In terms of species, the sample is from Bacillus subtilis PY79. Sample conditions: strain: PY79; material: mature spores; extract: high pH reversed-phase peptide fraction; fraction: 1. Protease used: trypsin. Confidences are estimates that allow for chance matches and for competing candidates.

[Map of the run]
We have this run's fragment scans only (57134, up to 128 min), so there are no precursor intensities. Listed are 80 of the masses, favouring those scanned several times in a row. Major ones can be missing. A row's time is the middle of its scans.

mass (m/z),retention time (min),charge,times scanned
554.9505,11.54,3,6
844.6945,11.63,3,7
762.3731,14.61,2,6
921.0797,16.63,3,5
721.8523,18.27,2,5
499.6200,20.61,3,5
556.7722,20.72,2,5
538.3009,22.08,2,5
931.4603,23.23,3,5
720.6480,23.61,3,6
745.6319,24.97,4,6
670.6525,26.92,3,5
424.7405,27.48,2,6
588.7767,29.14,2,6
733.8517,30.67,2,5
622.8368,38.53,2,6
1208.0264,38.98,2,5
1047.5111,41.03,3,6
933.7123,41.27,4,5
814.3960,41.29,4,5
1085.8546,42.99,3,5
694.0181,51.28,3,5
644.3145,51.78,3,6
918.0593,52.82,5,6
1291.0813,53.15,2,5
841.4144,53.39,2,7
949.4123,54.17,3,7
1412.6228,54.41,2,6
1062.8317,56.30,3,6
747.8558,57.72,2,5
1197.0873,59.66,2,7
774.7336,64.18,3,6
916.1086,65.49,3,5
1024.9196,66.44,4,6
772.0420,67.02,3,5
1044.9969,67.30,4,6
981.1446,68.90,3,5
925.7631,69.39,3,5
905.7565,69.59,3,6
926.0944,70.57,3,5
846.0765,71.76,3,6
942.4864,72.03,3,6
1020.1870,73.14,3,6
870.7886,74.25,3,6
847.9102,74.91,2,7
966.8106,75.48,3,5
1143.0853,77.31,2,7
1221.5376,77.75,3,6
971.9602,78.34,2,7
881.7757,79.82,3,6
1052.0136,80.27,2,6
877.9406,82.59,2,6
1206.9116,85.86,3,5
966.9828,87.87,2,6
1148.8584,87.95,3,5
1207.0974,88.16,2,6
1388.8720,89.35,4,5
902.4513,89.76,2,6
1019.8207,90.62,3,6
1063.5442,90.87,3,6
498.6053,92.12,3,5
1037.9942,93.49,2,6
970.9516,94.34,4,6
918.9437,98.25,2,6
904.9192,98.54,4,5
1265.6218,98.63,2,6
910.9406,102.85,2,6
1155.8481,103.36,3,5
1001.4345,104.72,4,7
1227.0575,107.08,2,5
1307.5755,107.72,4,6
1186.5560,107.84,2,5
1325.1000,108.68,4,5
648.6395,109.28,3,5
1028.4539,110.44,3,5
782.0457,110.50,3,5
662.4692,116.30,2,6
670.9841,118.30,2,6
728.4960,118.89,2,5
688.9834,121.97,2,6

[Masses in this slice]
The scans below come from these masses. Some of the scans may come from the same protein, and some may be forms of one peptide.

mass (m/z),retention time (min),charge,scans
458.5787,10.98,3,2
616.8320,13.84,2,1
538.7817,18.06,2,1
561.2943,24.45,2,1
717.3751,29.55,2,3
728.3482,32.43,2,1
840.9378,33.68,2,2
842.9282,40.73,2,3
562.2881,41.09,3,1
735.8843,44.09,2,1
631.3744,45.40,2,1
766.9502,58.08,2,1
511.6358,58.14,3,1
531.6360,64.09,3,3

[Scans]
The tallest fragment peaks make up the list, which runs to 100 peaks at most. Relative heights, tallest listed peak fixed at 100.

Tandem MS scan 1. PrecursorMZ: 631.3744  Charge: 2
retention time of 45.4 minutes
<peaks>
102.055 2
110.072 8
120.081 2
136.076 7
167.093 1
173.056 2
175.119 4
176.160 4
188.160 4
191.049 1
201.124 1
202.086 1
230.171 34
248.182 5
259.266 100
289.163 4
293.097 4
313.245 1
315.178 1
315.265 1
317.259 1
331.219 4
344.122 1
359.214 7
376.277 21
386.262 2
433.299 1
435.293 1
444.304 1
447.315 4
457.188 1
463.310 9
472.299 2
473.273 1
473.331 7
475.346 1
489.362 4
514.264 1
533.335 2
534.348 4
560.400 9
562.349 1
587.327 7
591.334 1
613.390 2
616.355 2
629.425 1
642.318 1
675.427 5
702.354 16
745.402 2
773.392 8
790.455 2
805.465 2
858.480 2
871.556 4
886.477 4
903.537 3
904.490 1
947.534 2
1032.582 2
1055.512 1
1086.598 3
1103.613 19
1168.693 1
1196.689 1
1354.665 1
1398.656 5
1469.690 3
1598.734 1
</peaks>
Explained peaks: y1 +K[TMT6plex] (376.28); y2 +I (489.36); y3 +A (560.40); y4 +D (675.43); y5 +D (790.46); y6 +L (903.54); b1 +[TMT6plex]-E (359.21); b2 +L (472.30); b3 +D (587.33); b4 +D (702.35); b5 +A (773.39); b6 +I (886.48); a1 (331.22); a2 (444.30); a5 (745.40); a6 (858.48); immonium E (102.06); cleaved tag (230.17)
Peptide candidates:
  [TMT6plex]-ELDDAIK[TMT6plex] - 99%
Protein: L-Lysine--8-amino-7-oxononanoate transaminase (bioK, P53555)

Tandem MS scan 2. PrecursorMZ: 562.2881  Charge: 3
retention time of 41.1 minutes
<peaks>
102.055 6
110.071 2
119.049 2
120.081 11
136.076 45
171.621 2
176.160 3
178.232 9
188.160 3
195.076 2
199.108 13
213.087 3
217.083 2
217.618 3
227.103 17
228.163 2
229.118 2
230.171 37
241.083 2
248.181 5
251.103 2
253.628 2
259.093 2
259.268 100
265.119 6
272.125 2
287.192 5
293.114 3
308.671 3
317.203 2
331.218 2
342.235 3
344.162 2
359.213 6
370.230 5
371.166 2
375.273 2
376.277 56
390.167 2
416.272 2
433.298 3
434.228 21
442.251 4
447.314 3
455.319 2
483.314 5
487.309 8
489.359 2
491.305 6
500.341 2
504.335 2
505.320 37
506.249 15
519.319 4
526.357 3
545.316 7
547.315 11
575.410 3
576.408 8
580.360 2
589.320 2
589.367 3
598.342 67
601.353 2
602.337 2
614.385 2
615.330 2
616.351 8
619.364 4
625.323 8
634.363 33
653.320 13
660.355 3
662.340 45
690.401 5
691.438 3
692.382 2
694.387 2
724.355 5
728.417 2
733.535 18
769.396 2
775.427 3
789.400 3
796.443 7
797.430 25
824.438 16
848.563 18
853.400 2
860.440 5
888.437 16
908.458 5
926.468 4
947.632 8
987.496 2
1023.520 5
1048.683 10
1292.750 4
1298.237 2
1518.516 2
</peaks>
Explained peaks: y1 +K[TMT6plex] (376.28); y2 +E (505.32); y3 +E (634.36); y4 +Y (797.43); y5 +E (926.47); y6 +P (1023.52); b1 +[TMT6plex]-G (287.19); b2 +M[Oxidation] (434.23); b3 +L (547.32); b4 +D (662.34); b6 +PE (888.44); y2-H2O (487.31); y3-H2O (616.35); y5-H2O (908.46); b2-CH4SO (370.23); b3-CH4SO (483.31); b4-CH4SO (598.34); b6-CH4SO (824.44); b7-CH4SO (987.50); a3 (519.32); a6 (860.44); internal PEY (390.17); immonium E (102.06); immonium Y (136.08); cleaved tag (230.17)
Peptide candidates:
  [TMT6plex]-GM[Oxidation]LDPEYEEK[TMT6plex] - 99%
Protein: Translation initiation factor IF-2 (infB, P17889)

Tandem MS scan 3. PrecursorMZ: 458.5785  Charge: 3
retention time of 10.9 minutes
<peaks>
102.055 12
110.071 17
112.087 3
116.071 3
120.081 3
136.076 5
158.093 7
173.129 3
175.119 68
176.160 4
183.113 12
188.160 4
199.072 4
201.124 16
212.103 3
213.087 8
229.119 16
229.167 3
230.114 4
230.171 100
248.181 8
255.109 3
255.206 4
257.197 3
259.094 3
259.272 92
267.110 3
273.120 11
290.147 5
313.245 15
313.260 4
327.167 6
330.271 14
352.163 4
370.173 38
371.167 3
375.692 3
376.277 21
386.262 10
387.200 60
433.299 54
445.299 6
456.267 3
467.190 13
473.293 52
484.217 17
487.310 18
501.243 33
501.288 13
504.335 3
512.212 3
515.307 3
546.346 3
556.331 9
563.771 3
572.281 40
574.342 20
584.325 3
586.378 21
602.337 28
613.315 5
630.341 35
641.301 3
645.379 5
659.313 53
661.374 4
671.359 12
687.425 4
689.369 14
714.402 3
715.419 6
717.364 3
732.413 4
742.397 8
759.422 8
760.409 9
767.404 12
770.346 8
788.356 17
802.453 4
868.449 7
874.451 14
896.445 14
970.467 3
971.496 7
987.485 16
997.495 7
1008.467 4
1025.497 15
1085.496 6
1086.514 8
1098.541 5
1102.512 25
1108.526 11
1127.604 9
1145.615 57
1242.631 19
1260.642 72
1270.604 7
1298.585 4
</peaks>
Explained peaks: y1 +R (175.12); y2 +D (290.15); y3 +P (387.20); y4 +N (501.24); y5 +A (572.28); y6 +S (659.31); y7 +E (788.36); y8 +K[TMT6plex] (1145.62); y9 +D (1260.64); b2 +ID (229.12); b3 +K[TMT6plex] (586.38); b4 +E (715.42); b5 +S (802.45); y1-NH3 (158.09); y2-NH3 (273.12); y3-NH3 (370.17); y4-NH3 (484.22); y6-H2O (641.30); y7-H2O (770.35); y8-H2O (1127.60); y9-H2O (1242.63); a2 (201.12); a4 (687.43); internal K[TMT6plex]ES-H2O (556.33); internal K[TMT6plex]ES (574.34); internal DK[TMT6plex]E-H2O (584.33); internal DK[TMT6plex]E (602.34); internal K[TMT6plex]ESA (645.38); internal DK[TMT6plex]ES (689.37); immonium E (102.06); immonium R-NH3 (112.09); cleaved tag (230.17)
Peptide candidates:
  IDK[TMT6plex]ESANPDR - 99%
Protein: Translation initiation factor IF-2 (infB, P17889)

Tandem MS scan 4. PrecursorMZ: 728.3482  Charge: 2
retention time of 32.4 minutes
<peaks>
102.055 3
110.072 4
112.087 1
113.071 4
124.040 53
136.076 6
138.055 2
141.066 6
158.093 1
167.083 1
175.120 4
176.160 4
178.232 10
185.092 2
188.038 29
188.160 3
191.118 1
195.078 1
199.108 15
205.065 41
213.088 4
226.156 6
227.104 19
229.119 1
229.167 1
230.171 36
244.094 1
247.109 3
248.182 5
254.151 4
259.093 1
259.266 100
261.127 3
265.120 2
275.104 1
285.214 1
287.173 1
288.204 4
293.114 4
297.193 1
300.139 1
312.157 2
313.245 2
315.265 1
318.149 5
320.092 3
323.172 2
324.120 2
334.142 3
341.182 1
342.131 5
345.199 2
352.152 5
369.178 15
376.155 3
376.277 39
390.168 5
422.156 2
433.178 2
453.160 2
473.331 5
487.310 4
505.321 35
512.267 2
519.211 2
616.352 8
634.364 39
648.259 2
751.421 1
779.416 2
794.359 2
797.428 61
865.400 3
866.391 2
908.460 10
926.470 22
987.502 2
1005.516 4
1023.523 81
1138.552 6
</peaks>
Relative to scan 2, this peptide measures about 229.16 Da lighter. Shared peaks include scan 2's y1, y2, y3, y4, y5 and y6. Moved by the same mass: scan 2's b2 to 205.07, b3 to 318.15, b4 to 433.18.
Explained peaks: y1 +K[TMT6plex] (376.28); y2 +E (505.32); y3 +E (634.36); y4 +Y (797.43); y5 +E (926.47); y6 +P (1023.52); y6++ (512.27); y7 +D (1138.55); b2 +GM[Oxidation] (205.07); b3 +L (318.15); b4 +D (433.18); y2-H2O (487.31); y3-H2O (616.35); y4-H2O (779.42); y5-H2O (908.46); y6-H2O (1005.52); b2-CH4SO (141.07); b3-CH4SO (254.15); b3-H2O (300.14); b4-CH4SO (369.18); internal DP-CO (185.09); internal PE-CO (199.11); internal DP (213.09); internal PE (227.10); internal LD (229.12); internal EE (259.09); internal M[Oxidation]L (261.13); internal EY-CO (265.12); internal EY-H2O (275.10); internal EY (293.11); internal DPE-H2O (324.12); internal DPE (342.13); internal M[Oxidation]LD (376.16); internal PEY (390.17); internal EYE (422.16); internal PEYE (519.21); internal PEYEE (648.26); immonium E (102.06); immonium Y (136.08); cleaved tag (230.17)
Peptide candidates:
  GM[Oxidation]LDPEYEEK[TMT6plex] - 99%
Protein: Translation initiation factor IF-2 (infB, P17889)

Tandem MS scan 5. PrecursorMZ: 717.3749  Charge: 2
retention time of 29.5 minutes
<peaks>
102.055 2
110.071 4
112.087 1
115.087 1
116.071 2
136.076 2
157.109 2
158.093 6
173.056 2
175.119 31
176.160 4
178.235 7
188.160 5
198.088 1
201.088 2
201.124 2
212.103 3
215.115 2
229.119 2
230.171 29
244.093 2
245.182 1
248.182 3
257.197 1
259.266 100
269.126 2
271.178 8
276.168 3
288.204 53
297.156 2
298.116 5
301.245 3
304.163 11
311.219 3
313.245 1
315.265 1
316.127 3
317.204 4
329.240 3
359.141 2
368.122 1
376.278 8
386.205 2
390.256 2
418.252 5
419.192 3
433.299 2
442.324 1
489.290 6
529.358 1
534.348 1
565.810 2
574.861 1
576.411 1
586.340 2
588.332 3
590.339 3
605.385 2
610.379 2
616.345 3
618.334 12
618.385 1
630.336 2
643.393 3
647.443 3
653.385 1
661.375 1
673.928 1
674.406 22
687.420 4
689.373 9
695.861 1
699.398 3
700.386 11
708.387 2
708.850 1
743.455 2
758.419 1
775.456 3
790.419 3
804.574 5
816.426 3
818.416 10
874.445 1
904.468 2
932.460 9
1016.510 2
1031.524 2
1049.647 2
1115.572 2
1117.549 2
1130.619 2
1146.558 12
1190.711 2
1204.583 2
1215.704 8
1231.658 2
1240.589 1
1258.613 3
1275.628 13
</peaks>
Explained peaks: y1 +R (175.12); y2 +I (288.20); y5 +NVD (616.35); y7 +AE (816.43); y9 +AE (1016.51); y10 +T (1117.55); b1 +[TMT6plex]-S (317.20); b2 +T (418.25); b3 +A (489.29); b4 +E (618.33); b5 +A (689.37); b6 +E (818.42); b7 +N (932.46); b8 +V (1031.52); b9 +D (1146.56); y1-H2O (157.11); y1-NH3 (158.09); y2-NH3 (271.18); y3-NH3 (386.21); a2 (390.26); a4 (590.34); a5 (661.38); a6 (790.42); a7 (904.47); immonium E (102.06); immonium R-NH3 (112.09); cleaved tag (230.17)
Peptide candidates:
  [TMT6plex]-STAEAENVDIR - 99%
Protein: Translation initiation factor IF-2 (infB, P17889)

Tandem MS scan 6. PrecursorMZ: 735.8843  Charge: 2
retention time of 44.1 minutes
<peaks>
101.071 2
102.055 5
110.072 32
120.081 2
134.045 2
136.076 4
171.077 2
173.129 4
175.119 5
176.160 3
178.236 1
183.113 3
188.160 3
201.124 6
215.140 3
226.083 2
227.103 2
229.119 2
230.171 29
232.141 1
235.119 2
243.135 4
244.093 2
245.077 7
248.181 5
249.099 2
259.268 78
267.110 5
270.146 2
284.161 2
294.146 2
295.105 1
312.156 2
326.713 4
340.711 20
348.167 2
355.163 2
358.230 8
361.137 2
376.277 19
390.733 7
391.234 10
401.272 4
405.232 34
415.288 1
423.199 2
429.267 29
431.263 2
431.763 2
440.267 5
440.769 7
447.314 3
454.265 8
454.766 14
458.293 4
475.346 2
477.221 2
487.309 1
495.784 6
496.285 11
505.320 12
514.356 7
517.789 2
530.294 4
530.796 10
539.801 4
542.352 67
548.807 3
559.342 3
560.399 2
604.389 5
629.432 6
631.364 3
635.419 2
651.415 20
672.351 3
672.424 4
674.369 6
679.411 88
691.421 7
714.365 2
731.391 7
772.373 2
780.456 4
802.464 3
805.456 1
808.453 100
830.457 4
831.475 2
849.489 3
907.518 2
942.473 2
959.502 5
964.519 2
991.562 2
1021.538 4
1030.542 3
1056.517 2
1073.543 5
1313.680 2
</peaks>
Explained peaks: y1 +D (134.05); b1 +[TMT6plex]-Q (358.23); b2 +A (429.27); b3 +I (542.35); b4 +H (679.41); b5 +E (808.45); b6 +V (907.52); b6++ (454.27); y2-H2O (245.08); b7-H2O++ (495.78); a2 (401.27); a3 (514.36); a4 (651.42); a5 (780.46); internal VT-CO (173.13); internal VT-H2O (183.11); internal VT (201.12); internal LE-CO (215.14); internal EV (229.12); internal LE (243.14); internal HE-H2O (249.10); internal HE (267.11); immonium Q (101.07); immonium E (102.06); immonium H (110.07); cleaved tag (230.17)
Peptide candidates:
  [TMT6plex]-QAIHEVTSLED - 95%
Protein: L-Lysine--8-amino-7-oxononanoate transaminase (bioK, P53555)

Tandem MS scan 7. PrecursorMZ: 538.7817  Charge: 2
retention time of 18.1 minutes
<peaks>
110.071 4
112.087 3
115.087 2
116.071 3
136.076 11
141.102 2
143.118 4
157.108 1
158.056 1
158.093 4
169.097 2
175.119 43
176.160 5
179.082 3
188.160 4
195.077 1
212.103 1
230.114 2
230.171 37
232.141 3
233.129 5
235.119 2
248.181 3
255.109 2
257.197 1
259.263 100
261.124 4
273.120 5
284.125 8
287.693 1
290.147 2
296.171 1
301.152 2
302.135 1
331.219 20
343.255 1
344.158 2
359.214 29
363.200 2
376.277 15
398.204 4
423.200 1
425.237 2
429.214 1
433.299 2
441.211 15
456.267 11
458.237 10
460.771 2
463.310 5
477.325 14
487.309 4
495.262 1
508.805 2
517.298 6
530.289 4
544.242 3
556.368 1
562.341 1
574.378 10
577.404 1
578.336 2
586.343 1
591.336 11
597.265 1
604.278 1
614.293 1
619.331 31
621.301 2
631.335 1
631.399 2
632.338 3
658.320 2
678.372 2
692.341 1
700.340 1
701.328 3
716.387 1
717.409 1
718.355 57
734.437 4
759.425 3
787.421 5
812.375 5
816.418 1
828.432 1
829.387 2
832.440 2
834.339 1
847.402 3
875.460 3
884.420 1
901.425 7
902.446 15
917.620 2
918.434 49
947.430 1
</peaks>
Explained peaks: y1 +R (175.12); y2 +D (290.15); y4 +PA (458.24); y5 +Y (621.30); y6 +P (718.36); b1 +[TMT6plex]-E (359.21); b2 +P (456.27); b3 +Y (619.33); b4 +P (716.39); b5 +A (787.42); b6 +D (902.45); y1-H2O (157.11); y1-NH3 (158.09); y2-NH3 (273.12); y3-NH3 (344.16); y4-NH3 (441.21); y5-NH3 (604.28); y6-H2O (700.34); y6-NH3 (701.33); a1 (331.22); a3 (591.34); a5 (759.43); internal PA-CO (141.10); internal PA (169.10); internal PY-CO (233.13); internal PY (261.12); internal PAD (284.13); internal PYPA (429.21); internal PYPAD (544.24); immonium R-NH3 (112.09); immonium Y (136.08); cleaved tag (230.17)
Peptide candidates:
  [TMT6plex]-EPYPADR - 99%
Protein: L-Lysine--8-amino-7-oxononanoate transaminase (bioK, P53555)

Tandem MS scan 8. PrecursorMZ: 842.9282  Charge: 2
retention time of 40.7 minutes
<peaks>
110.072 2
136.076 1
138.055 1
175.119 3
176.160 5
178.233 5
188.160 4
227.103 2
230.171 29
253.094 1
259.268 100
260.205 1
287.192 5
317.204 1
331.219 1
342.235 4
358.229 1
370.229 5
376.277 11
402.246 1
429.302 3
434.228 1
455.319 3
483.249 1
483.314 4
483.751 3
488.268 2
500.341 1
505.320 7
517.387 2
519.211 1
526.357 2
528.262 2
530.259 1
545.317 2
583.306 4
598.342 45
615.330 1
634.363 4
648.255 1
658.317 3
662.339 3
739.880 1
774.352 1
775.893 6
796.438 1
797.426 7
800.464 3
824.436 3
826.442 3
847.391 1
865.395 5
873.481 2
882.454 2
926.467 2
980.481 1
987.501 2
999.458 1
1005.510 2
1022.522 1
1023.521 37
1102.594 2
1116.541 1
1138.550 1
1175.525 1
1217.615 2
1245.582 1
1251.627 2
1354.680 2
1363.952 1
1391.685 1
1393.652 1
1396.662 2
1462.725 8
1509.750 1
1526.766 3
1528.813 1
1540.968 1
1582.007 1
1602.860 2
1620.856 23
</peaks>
The same neutral mass as scan 2, at another charge and at about the same time. Recurring here: scan 2's b2, b4, y1, y2, y3, y4, y5 and y6.
Explained peaks: y1 +K[TMT6plex] (376.28); y2 +E (505.32); y3 +E (634.36); y4 +Y (797.43); y5 +E (926.47); y6 +P (1023.52); y7 +D (1138.55); y8 +L (1251.63); b1 +[TMT6plex]-G (287.19); b2 +M[Oxidation] (434.23); b4 +LD (662.34); y6-H2O (1005.51); b2-CH4SO (370.23); b3-CH4SO (483.31); b4-CH4SO (598.34); b6-CH4SO (824.44); b7-CH4SO (987.50); b8-CH4SO (1116.54); b9-CH4SO (1245.58); immonium Y (136.08); cleaved tag (230.17)
Peptide candidates:
  [TMT6plex]-GM[Oxidation]LDPEYEEK[TMT6plex] - 99%
Protein: Translation initiation factor IF-2 (infB, P17889)

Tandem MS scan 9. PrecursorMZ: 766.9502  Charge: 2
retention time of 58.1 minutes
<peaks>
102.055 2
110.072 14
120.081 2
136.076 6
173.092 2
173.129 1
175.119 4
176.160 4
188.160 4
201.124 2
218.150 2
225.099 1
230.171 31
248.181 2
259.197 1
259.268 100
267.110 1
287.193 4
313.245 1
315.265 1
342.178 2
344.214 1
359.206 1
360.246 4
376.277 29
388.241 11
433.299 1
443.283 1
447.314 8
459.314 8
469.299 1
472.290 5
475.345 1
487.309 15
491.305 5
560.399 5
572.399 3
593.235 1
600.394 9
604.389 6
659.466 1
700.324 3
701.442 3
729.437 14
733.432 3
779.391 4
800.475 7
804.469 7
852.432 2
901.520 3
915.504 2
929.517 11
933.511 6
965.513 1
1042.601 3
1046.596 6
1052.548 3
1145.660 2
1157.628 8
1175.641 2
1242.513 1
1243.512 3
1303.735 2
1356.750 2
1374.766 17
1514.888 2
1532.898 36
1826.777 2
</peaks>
Explained peaks: y1 +K[TMT6plex] (376.28); y2 +D (491.31); y3 +L (604.39); y4 +E (733.43); y5 +A (804.47); y6 +E (933.51); y7 +I (1046.60); y8 +V (1145.66); b1 +[TMT6plex]-G (287.19); b2 +T (388.24); b3 +V (487.31); b4 +I (600.39); b5 +E (729.44); b6 +A (800.48); b7 +E (929.52); b8 +L (1042.60); b9 +D (1157.63); y6-H2O (915.50); b3-H2O (469.30); a1 (259.20); a2 (360.25); a3 (459.31); a4 (572.40); a5 (701.44); a7 (901.52); p (1532.90); immonium E (102.06); cleaved tag (230.17)
Peptide candidates:
  [TMT6plex]-GTVIEAELDK[TMT6plex] - 99%
Protein: Translation initiation factor IF-2 (infB, P17889)

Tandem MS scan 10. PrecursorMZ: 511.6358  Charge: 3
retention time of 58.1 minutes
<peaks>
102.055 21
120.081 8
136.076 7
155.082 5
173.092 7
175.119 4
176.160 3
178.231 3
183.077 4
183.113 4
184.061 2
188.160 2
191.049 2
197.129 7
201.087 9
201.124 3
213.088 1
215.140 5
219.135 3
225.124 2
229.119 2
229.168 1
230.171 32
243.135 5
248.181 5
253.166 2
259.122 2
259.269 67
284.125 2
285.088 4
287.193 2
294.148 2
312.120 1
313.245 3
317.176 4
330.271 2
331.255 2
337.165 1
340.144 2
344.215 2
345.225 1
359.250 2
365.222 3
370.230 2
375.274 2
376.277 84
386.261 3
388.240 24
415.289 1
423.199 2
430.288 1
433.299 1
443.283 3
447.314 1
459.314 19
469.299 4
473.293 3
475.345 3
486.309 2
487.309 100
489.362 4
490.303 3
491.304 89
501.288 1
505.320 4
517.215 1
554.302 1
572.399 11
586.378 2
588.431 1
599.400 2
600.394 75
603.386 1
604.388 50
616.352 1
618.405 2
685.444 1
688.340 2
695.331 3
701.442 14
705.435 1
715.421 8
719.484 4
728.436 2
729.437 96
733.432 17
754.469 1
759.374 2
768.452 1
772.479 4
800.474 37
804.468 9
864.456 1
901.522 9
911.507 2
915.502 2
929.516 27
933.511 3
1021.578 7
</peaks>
Same neutral mass as scan 9, in a different charge state and at about the same time. The peaks in common include scan 9's b6, b7, y1, y2, y3, y4, y5 and y6.
Explained peaks: y1 +K[TMT6plex] (376.28); y2 +D (491.30); y3 +L (604.39); y4 +E (733.43); y5 +A (804.47); y6 +E (933.51); b1 +[TMT6plex]-G (287.19); b2 +T (388.24); b3 +V (487.31); b4 +I (600.39); b5 +E (729.44); b6 +A (800.47); b7 +E (929.52); y1-NH3 (359.25); y2-H2O (473.29); y3-H2O (586.38); y4-H2O (715.42); y6-H2O (915.50); b2-H2O (370.23); b3-H2O (469.30); b7-H2O (911.51); a3 (459.31); a4 (572.40); a5 (701.44); a6 (772.48); a7 (901.52); internal EA-CO (173.09); internal EA-H2O (183.08); internal TV-H2O (183.11); internal EA (201.09); internal TV (201.12); internal IE-CO (215.14); internal IE-H2O (225.12); internal LD (229.12); internal IE (243.14); immonium E (102.06); cleaved tag (230.17)
Peptide candidates:
  [TMT6plex]-GTVIEAELDK[TMT6plex] - 99%
Protein: Translation initiation factor IF-2 (infB, P17889)

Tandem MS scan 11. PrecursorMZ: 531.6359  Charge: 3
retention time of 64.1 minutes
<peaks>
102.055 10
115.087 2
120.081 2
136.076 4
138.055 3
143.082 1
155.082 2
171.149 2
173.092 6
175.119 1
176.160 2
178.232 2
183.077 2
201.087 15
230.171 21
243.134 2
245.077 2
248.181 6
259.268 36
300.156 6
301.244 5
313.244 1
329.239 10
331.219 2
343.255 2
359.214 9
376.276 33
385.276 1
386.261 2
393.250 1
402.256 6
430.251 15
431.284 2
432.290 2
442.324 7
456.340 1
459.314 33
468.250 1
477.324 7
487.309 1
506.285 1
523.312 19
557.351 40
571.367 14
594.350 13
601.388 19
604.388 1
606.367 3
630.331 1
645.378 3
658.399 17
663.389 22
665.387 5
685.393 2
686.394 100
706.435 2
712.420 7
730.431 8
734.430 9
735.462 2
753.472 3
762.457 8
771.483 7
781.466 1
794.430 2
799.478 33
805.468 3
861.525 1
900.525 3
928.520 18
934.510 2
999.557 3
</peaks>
Explained peaks: y1 +K[TMT6plex] (376.28); y2 +M[Oxidation] (523.31); y3 +A (594.35); y4 +A (665.39); y5 +E (794.43); b1 +[TMT6plex]-V (329.24); b2 +I (442.32); b3 +D (557.35); b4 +E (686.39); b5 +I (799.48); b6 +E (928.52); b7 +A (999.56); y2-CH4SO (459.31); y2-NH3 (506.29); y4-CH4SO (601.39); y5-CH4SO (730.43); b5-H2O (781.47); a1 (301.24); a4 (658.40); a5 (771.48); a6 (900.53); internal AA-CO (115.09); internal AA (143.08); internal EA-CO (173.09); internal EA-H2O (183.08); internal EA (201.09); internal EI (243.13); internal DE (245.08); immonium E (102.06); cleaved tag (230.17)
Peptide candidates:
  [TMT6plex]-VIDEIEAAM[Oxidation]K[TMT6plex] - 99%
Protein: Translation initiation factor IF-2 (infB, P17889)

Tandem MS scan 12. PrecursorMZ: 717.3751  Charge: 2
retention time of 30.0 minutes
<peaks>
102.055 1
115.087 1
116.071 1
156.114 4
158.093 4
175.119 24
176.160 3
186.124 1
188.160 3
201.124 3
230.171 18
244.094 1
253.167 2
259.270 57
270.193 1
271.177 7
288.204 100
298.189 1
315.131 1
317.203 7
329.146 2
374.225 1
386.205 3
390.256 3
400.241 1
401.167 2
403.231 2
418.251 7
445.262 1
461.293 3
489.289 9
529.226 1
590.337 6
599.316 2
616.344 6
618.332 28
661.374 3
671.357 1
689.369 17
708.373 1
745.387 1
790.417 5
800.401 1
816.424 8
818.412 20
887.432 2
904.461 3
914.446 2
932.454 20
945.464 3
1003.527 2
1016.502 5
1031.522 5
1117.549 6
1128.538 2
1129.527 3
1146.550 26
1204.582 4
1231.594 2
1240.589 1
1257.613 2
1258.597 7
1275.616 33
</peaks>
The same precursor as scan 5. Shared peaks include scan 5's b8, b9, y1, y2, y5, y7, y9 and y10.
Explained peaks: y1 +R (175.12); y2 +I (288.20); y3 +D (403.23); y5 +NV (616.34); y6 +E (745.39); y7 +A (816.42); y8 +E (945.46); y9 +A (1016.50); y10 +T (1117.55); b1 +[TMT6plex]-S (317.20); b2 +T (418.25); b3 +A (489.29); b4 +E (618.33); b5 +A (689.37); b6 +E (818.41); b7 +N (932.45); b8 +V (1031.52); b9 +D (1146.55); y1-NH3 (158.09); y2-H2O (270.19); y2-NH3 (271.18); y3-NH3 (386.21); y5-NH3 (599.32); b2-H2O (400.24); b5-H2O (671.36); b6-H2O (800.40); b7-H2O (914.45); b9-H2O (1128.54); b9-NH3 (1129.53); a2 (390.26); a3 (461.29); a4 (590.34); a5 (661.37); a6 (790.42); a7 (904.46); a8 (1003.53); p-H2O++ (708.37); internal EN (244.09); internal AEN (315.13); internal NVD (329.15); internal AEAE (401.17); immonium E (102.06); cleaved tag (230.17)
Peptide candidates:
  [TMT6plex]-STAEAENVDIR - 99%
Protein: Translation initiation factor IF-2 (infB, P17889)

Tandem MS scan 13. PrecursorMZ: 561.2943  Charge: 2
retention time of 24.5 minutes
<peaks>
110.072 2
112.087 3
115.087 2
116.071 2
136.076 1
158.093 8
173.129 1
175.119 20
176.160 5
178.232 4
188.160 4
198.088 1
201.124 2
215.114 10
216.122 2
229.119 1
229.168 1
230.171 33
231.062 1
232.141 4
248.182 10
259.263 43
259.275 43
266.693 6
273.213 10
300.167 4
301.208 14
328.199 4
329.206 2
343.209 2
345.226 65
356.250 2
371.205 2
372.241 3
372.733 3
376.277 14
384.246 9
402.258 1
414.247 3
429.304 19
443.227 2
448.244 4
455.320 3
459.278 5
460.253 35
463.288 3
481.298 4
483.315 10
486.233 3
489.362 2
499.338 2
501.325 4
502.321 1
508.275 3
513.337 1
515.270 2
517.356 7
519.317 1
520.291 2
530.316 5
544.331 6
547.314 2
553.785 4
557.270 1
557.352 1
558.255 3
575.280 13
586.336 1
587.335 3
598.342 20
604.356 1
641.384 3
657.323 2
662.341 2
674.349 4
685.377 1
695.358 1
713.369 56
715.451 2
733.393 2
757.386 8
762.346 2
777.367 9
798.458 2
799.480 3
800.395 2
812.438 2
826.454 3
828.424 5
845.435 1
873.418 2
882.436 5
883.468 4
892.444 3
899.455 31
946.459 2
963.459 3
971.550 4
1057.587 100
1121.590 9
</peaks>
Explained peaks: y1 +R (175.12); y2 +G (232.14); y3 +I (345.23); y4 +D (460.25); y5 +N[Deamidated] (575.28); y6 +V (674.35); b1 +[TMT6plex]-A (301.21); b2 +M[Oxidation] (448.24); b3 +V (547.31); b4 +N[Deamidated] (662.34); b5 +D (777.37); y1-NH3 (158.09); y2-NH3 (215.11); y3-NH3 (328.20); y4-NH3 (443.23); y5-H2O (557.27); y5-NH3 (558.26); y6-NH3 (657.32); y7-CH4SO (757.39); b2-CH4SO (384.25); b3-CH4SO (483.32); b4-CH4SO (598.34); b5-CH4SO (713.37); b6-CH4SO (826.45); b6-NH3 (873.42); a1 (273.21); a3 (519.32); p (1121.59); immonium R-NH3 (112.09); cleaved tag (230.17)
Peptide candidates:
  [TMT6plex]-AM[Oxidation]VN[Deamidated]DIGR - 99%
Protein: Translation initiation factor IF-2 (infB, P17889)

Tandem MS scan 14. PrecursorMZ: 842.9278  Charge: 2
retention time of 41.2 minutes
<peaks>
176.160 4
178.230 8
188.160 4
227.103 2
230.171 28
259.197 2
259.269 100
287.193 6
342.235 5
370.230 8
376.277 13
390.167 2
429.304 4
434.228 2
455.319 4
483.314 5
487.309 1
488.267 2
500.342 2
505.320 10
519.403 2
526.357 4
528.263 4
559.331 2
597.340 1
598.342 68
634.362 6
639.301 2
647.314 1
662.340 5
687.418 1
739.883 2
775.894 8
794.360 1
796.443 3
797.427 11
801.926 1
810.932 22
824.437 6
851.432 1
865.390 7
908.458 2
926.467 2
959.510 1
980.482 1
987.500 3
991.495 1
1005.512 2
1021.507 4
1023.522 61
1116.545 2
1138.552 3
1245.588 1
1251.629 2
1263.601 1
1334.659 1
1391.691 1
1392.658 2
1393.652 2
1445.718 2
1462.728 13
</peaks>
The same precursor as scan 8. The peaks in common include that scan's y1, y2, y3, y4, y5, y6, y7 and y8.
Explained peaks: y1 +K[TMT6plex] (376.28); y2 +E (505.32); y3 +E (634.36); y4 +Y (797.43); y5 +E (926.47); y6 +P (1023.52); y7 +D (1138.55); y8 +L (1251.63); b1 +[TMT6plex]-G (287.19); b2 +M[Oxidation] (434.23); b4 +LD (662.34); y2-H2O (487.31); y5-H2O (908.46); y6-H2O (1005.51); b2-CH4SO (370.23); b3-CH4SO (483.31); b4-CH4SO (598.34); b6-CH4SO (824.44); b7-CH4SO (987.50); b8-CH4SO (1116.55); b9-CH4SO (1245.59); a1 (259.20); p-CH4SO++ (810.93); internal PEY (390.17); cleaved tag (230.17)
Peptide candidates:
  [TMT6plex]-GM[Oxidation]LDPEYEEK[TMT6plex] - 99%
Protein: Translation initiation factor IF-2 (infB, P17889)

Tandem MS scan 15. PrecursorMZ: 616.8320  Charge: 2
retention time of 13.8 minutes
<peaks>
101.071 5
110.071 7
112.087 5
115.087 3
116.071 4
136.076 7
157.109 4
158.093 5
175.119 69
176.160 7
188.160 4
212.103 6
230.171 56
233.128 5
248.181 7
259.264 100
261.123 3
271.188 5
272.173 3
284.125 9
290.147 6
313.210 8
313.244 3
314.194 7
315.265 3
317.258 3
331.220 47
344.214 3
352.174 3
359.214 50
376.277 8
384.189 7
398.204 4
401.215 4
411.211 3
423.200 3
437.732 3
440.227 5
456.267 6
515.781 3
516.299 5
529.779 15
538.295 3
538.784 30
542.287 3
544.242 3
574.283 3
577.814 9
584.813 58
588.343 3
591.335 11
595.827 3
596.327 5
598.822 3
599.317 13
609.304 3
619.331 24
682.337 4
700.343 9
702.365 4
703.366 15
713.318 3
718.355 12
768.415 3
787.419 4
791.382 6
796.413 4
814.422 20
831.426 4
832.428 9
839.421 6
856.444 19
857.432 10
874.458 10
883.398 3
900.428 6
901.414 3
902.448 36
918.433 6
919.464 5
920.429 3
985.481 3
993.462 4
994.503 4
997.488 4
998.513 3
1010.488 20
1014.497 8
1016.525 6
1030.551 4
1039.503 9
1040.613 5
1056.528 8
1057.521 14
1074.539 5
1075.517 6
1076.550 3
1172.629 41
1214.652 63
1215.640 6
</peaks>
Compared with scan 7, the neutral mass is about 156.10 Da heavier. Shared peaks include that scan's b1, b2, b3, b5, b6 and y1. Moved by the same mass: that scan's y6 to 874.46 (y7 here).
Explained peaks: y1 +R (175.12); y2 +R (331.22); y7 (874.46); y7++ (437.73); b1 +[TMT6plex]-E (359.21); b2 +P (456.27); b3 +Y (619.33); b5 +PA (787.42); b6 +D (902.45); b7++ +R (529.78); y1-H2O (157.11); y1-NH3 (158.09); y2-H2O (313.21); y2-NH3 (314.19); y5-H2O (596.33); y7-H2O (856.44); y7-NH3 (857.43); a3 (591.34); internal PAD (284.13); internal PADR (440.23); internal PYPAD (544.24); internal PYPADR (700.34); immonium R-NH3 (112.09); immonium Y (136.08); cleaved tag (230.17)
Peptide candidates:
  [TMT6plex]-EPYPADRR - 99%
Protein: L-Lysine--8-amino-7-oxononanoate transaminase (bioK, P53555)

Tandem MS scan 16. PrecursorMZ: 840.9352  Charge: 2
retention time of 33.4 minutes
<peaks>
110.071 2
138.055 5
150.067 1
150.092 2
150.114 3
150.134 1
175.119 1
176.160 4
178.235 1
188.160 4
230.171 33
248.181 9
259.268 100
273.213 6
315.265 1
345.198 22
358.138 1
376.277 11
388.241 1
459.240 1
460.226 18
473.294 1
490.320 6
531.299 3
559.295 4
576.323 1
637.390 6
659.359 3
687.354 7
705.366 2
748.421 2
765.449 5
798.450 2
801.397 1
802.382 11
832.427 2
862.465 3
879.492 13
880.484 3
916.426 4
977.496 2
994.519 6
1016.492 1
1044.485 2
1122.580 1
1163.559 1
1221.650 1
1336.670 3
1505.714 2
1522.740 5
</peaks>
Explained peaks: y1 +K[TMT6plex] (376.28); y2 +N (490.32); y3 +F (637.39); y4 +Q (765.45); y5 +N (879.49); y6 +N[Deamidated] (994.52); y7 +Q (1122.58); y8 +V (1221.65); y9 +D (1336.67); b1 +[TMT6plex]-N[Deamidated] (345.20); b2 +D (460.23); b3 +V (559.30); b4 +Q (687.35); b5 +N[Deamidated] (802.38); b6 +N (916.43); b7 +Q (1044.49); y2-NH3 (473.29); y4-NH3 (748.42); y5-NH3 (862.47); y6-NH3 (977.50); a3 (531.30); a4 (659.36); a7 (1016.49); p-NH3++ (832.43); internal QN[Deamidated]N (358.14); cleaved tag (230.17)
Peptide candidates:
  [TMT6plex]-N[Deamidated]DVQN[Deamidated]NQFNK[TMT6plex] - 95%
Protein: Translation initiation factor IF-2 (infB, P17889)

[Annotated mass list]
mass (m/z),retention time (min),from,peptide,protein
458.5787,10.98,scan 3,IDK[TMT6plex]ESANPDR,infB
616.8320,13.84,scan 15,[TMT6plex]-EPYPADRR,bioK
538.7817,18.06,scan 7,[TMT6plex]-EPYPADR,bioK
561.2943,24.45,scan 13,[TMT6plex]-AM[Oxidation]VN[Deamidated]DIGR,infB
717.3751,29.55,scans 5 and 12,[TMT6plex]-STAEAENVDIR,infB
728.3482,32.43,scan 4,GM[Oxidation]LDPEYEEK[TMT6plex],infB
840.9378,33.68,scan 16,[TMT6plex]-N[Deamidated]DVQN[Deamidated]NQFNK[TMT6plex],infB
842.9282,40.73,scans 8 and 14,[TMT6plex]-GM[Oxidation]LDPEYEEK[TMT6plex],infB
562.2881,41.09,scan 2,[TMT6plex]-GM[Oxidation]LDPEYEEK[TMT6plex],infB
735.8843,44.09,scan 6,[TMT6plex]-QAIHEVTSLED,bioK
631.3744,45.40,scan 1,[TMT6plex]-ELDDAIK[TMT6plex],bioK
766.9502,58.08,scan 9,[TMT6plex]-GTVIEAELDK[TMT6plex],infB
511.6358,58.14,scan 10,[TMT6plex]-GTVIEAELDK[TMT6plex],infB
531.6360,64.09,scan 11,[TMT6plex]-VIDEIEAAM[Oxidation]K[TMT6plex],infB

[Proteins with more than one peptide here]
- Scans 1, 6, 7 and 15: 4 peptides of L-Lysine--8-amino-7-oxononanoate transaminase (bioK, P53555). These scans cover residues 64-70, 386-393 and 438-448 of its 448 residues.
- Scans 2, 3, 4, 5, 8, 9, 10, 11, 12, 13, 14 and 16: 7 peptides of Translation initiation factor IF-2 (infB, P17889). These scans cover residues 92-101, 328-337, 395-404, 436-443, 584-594 and 602-621 of its 716 residues.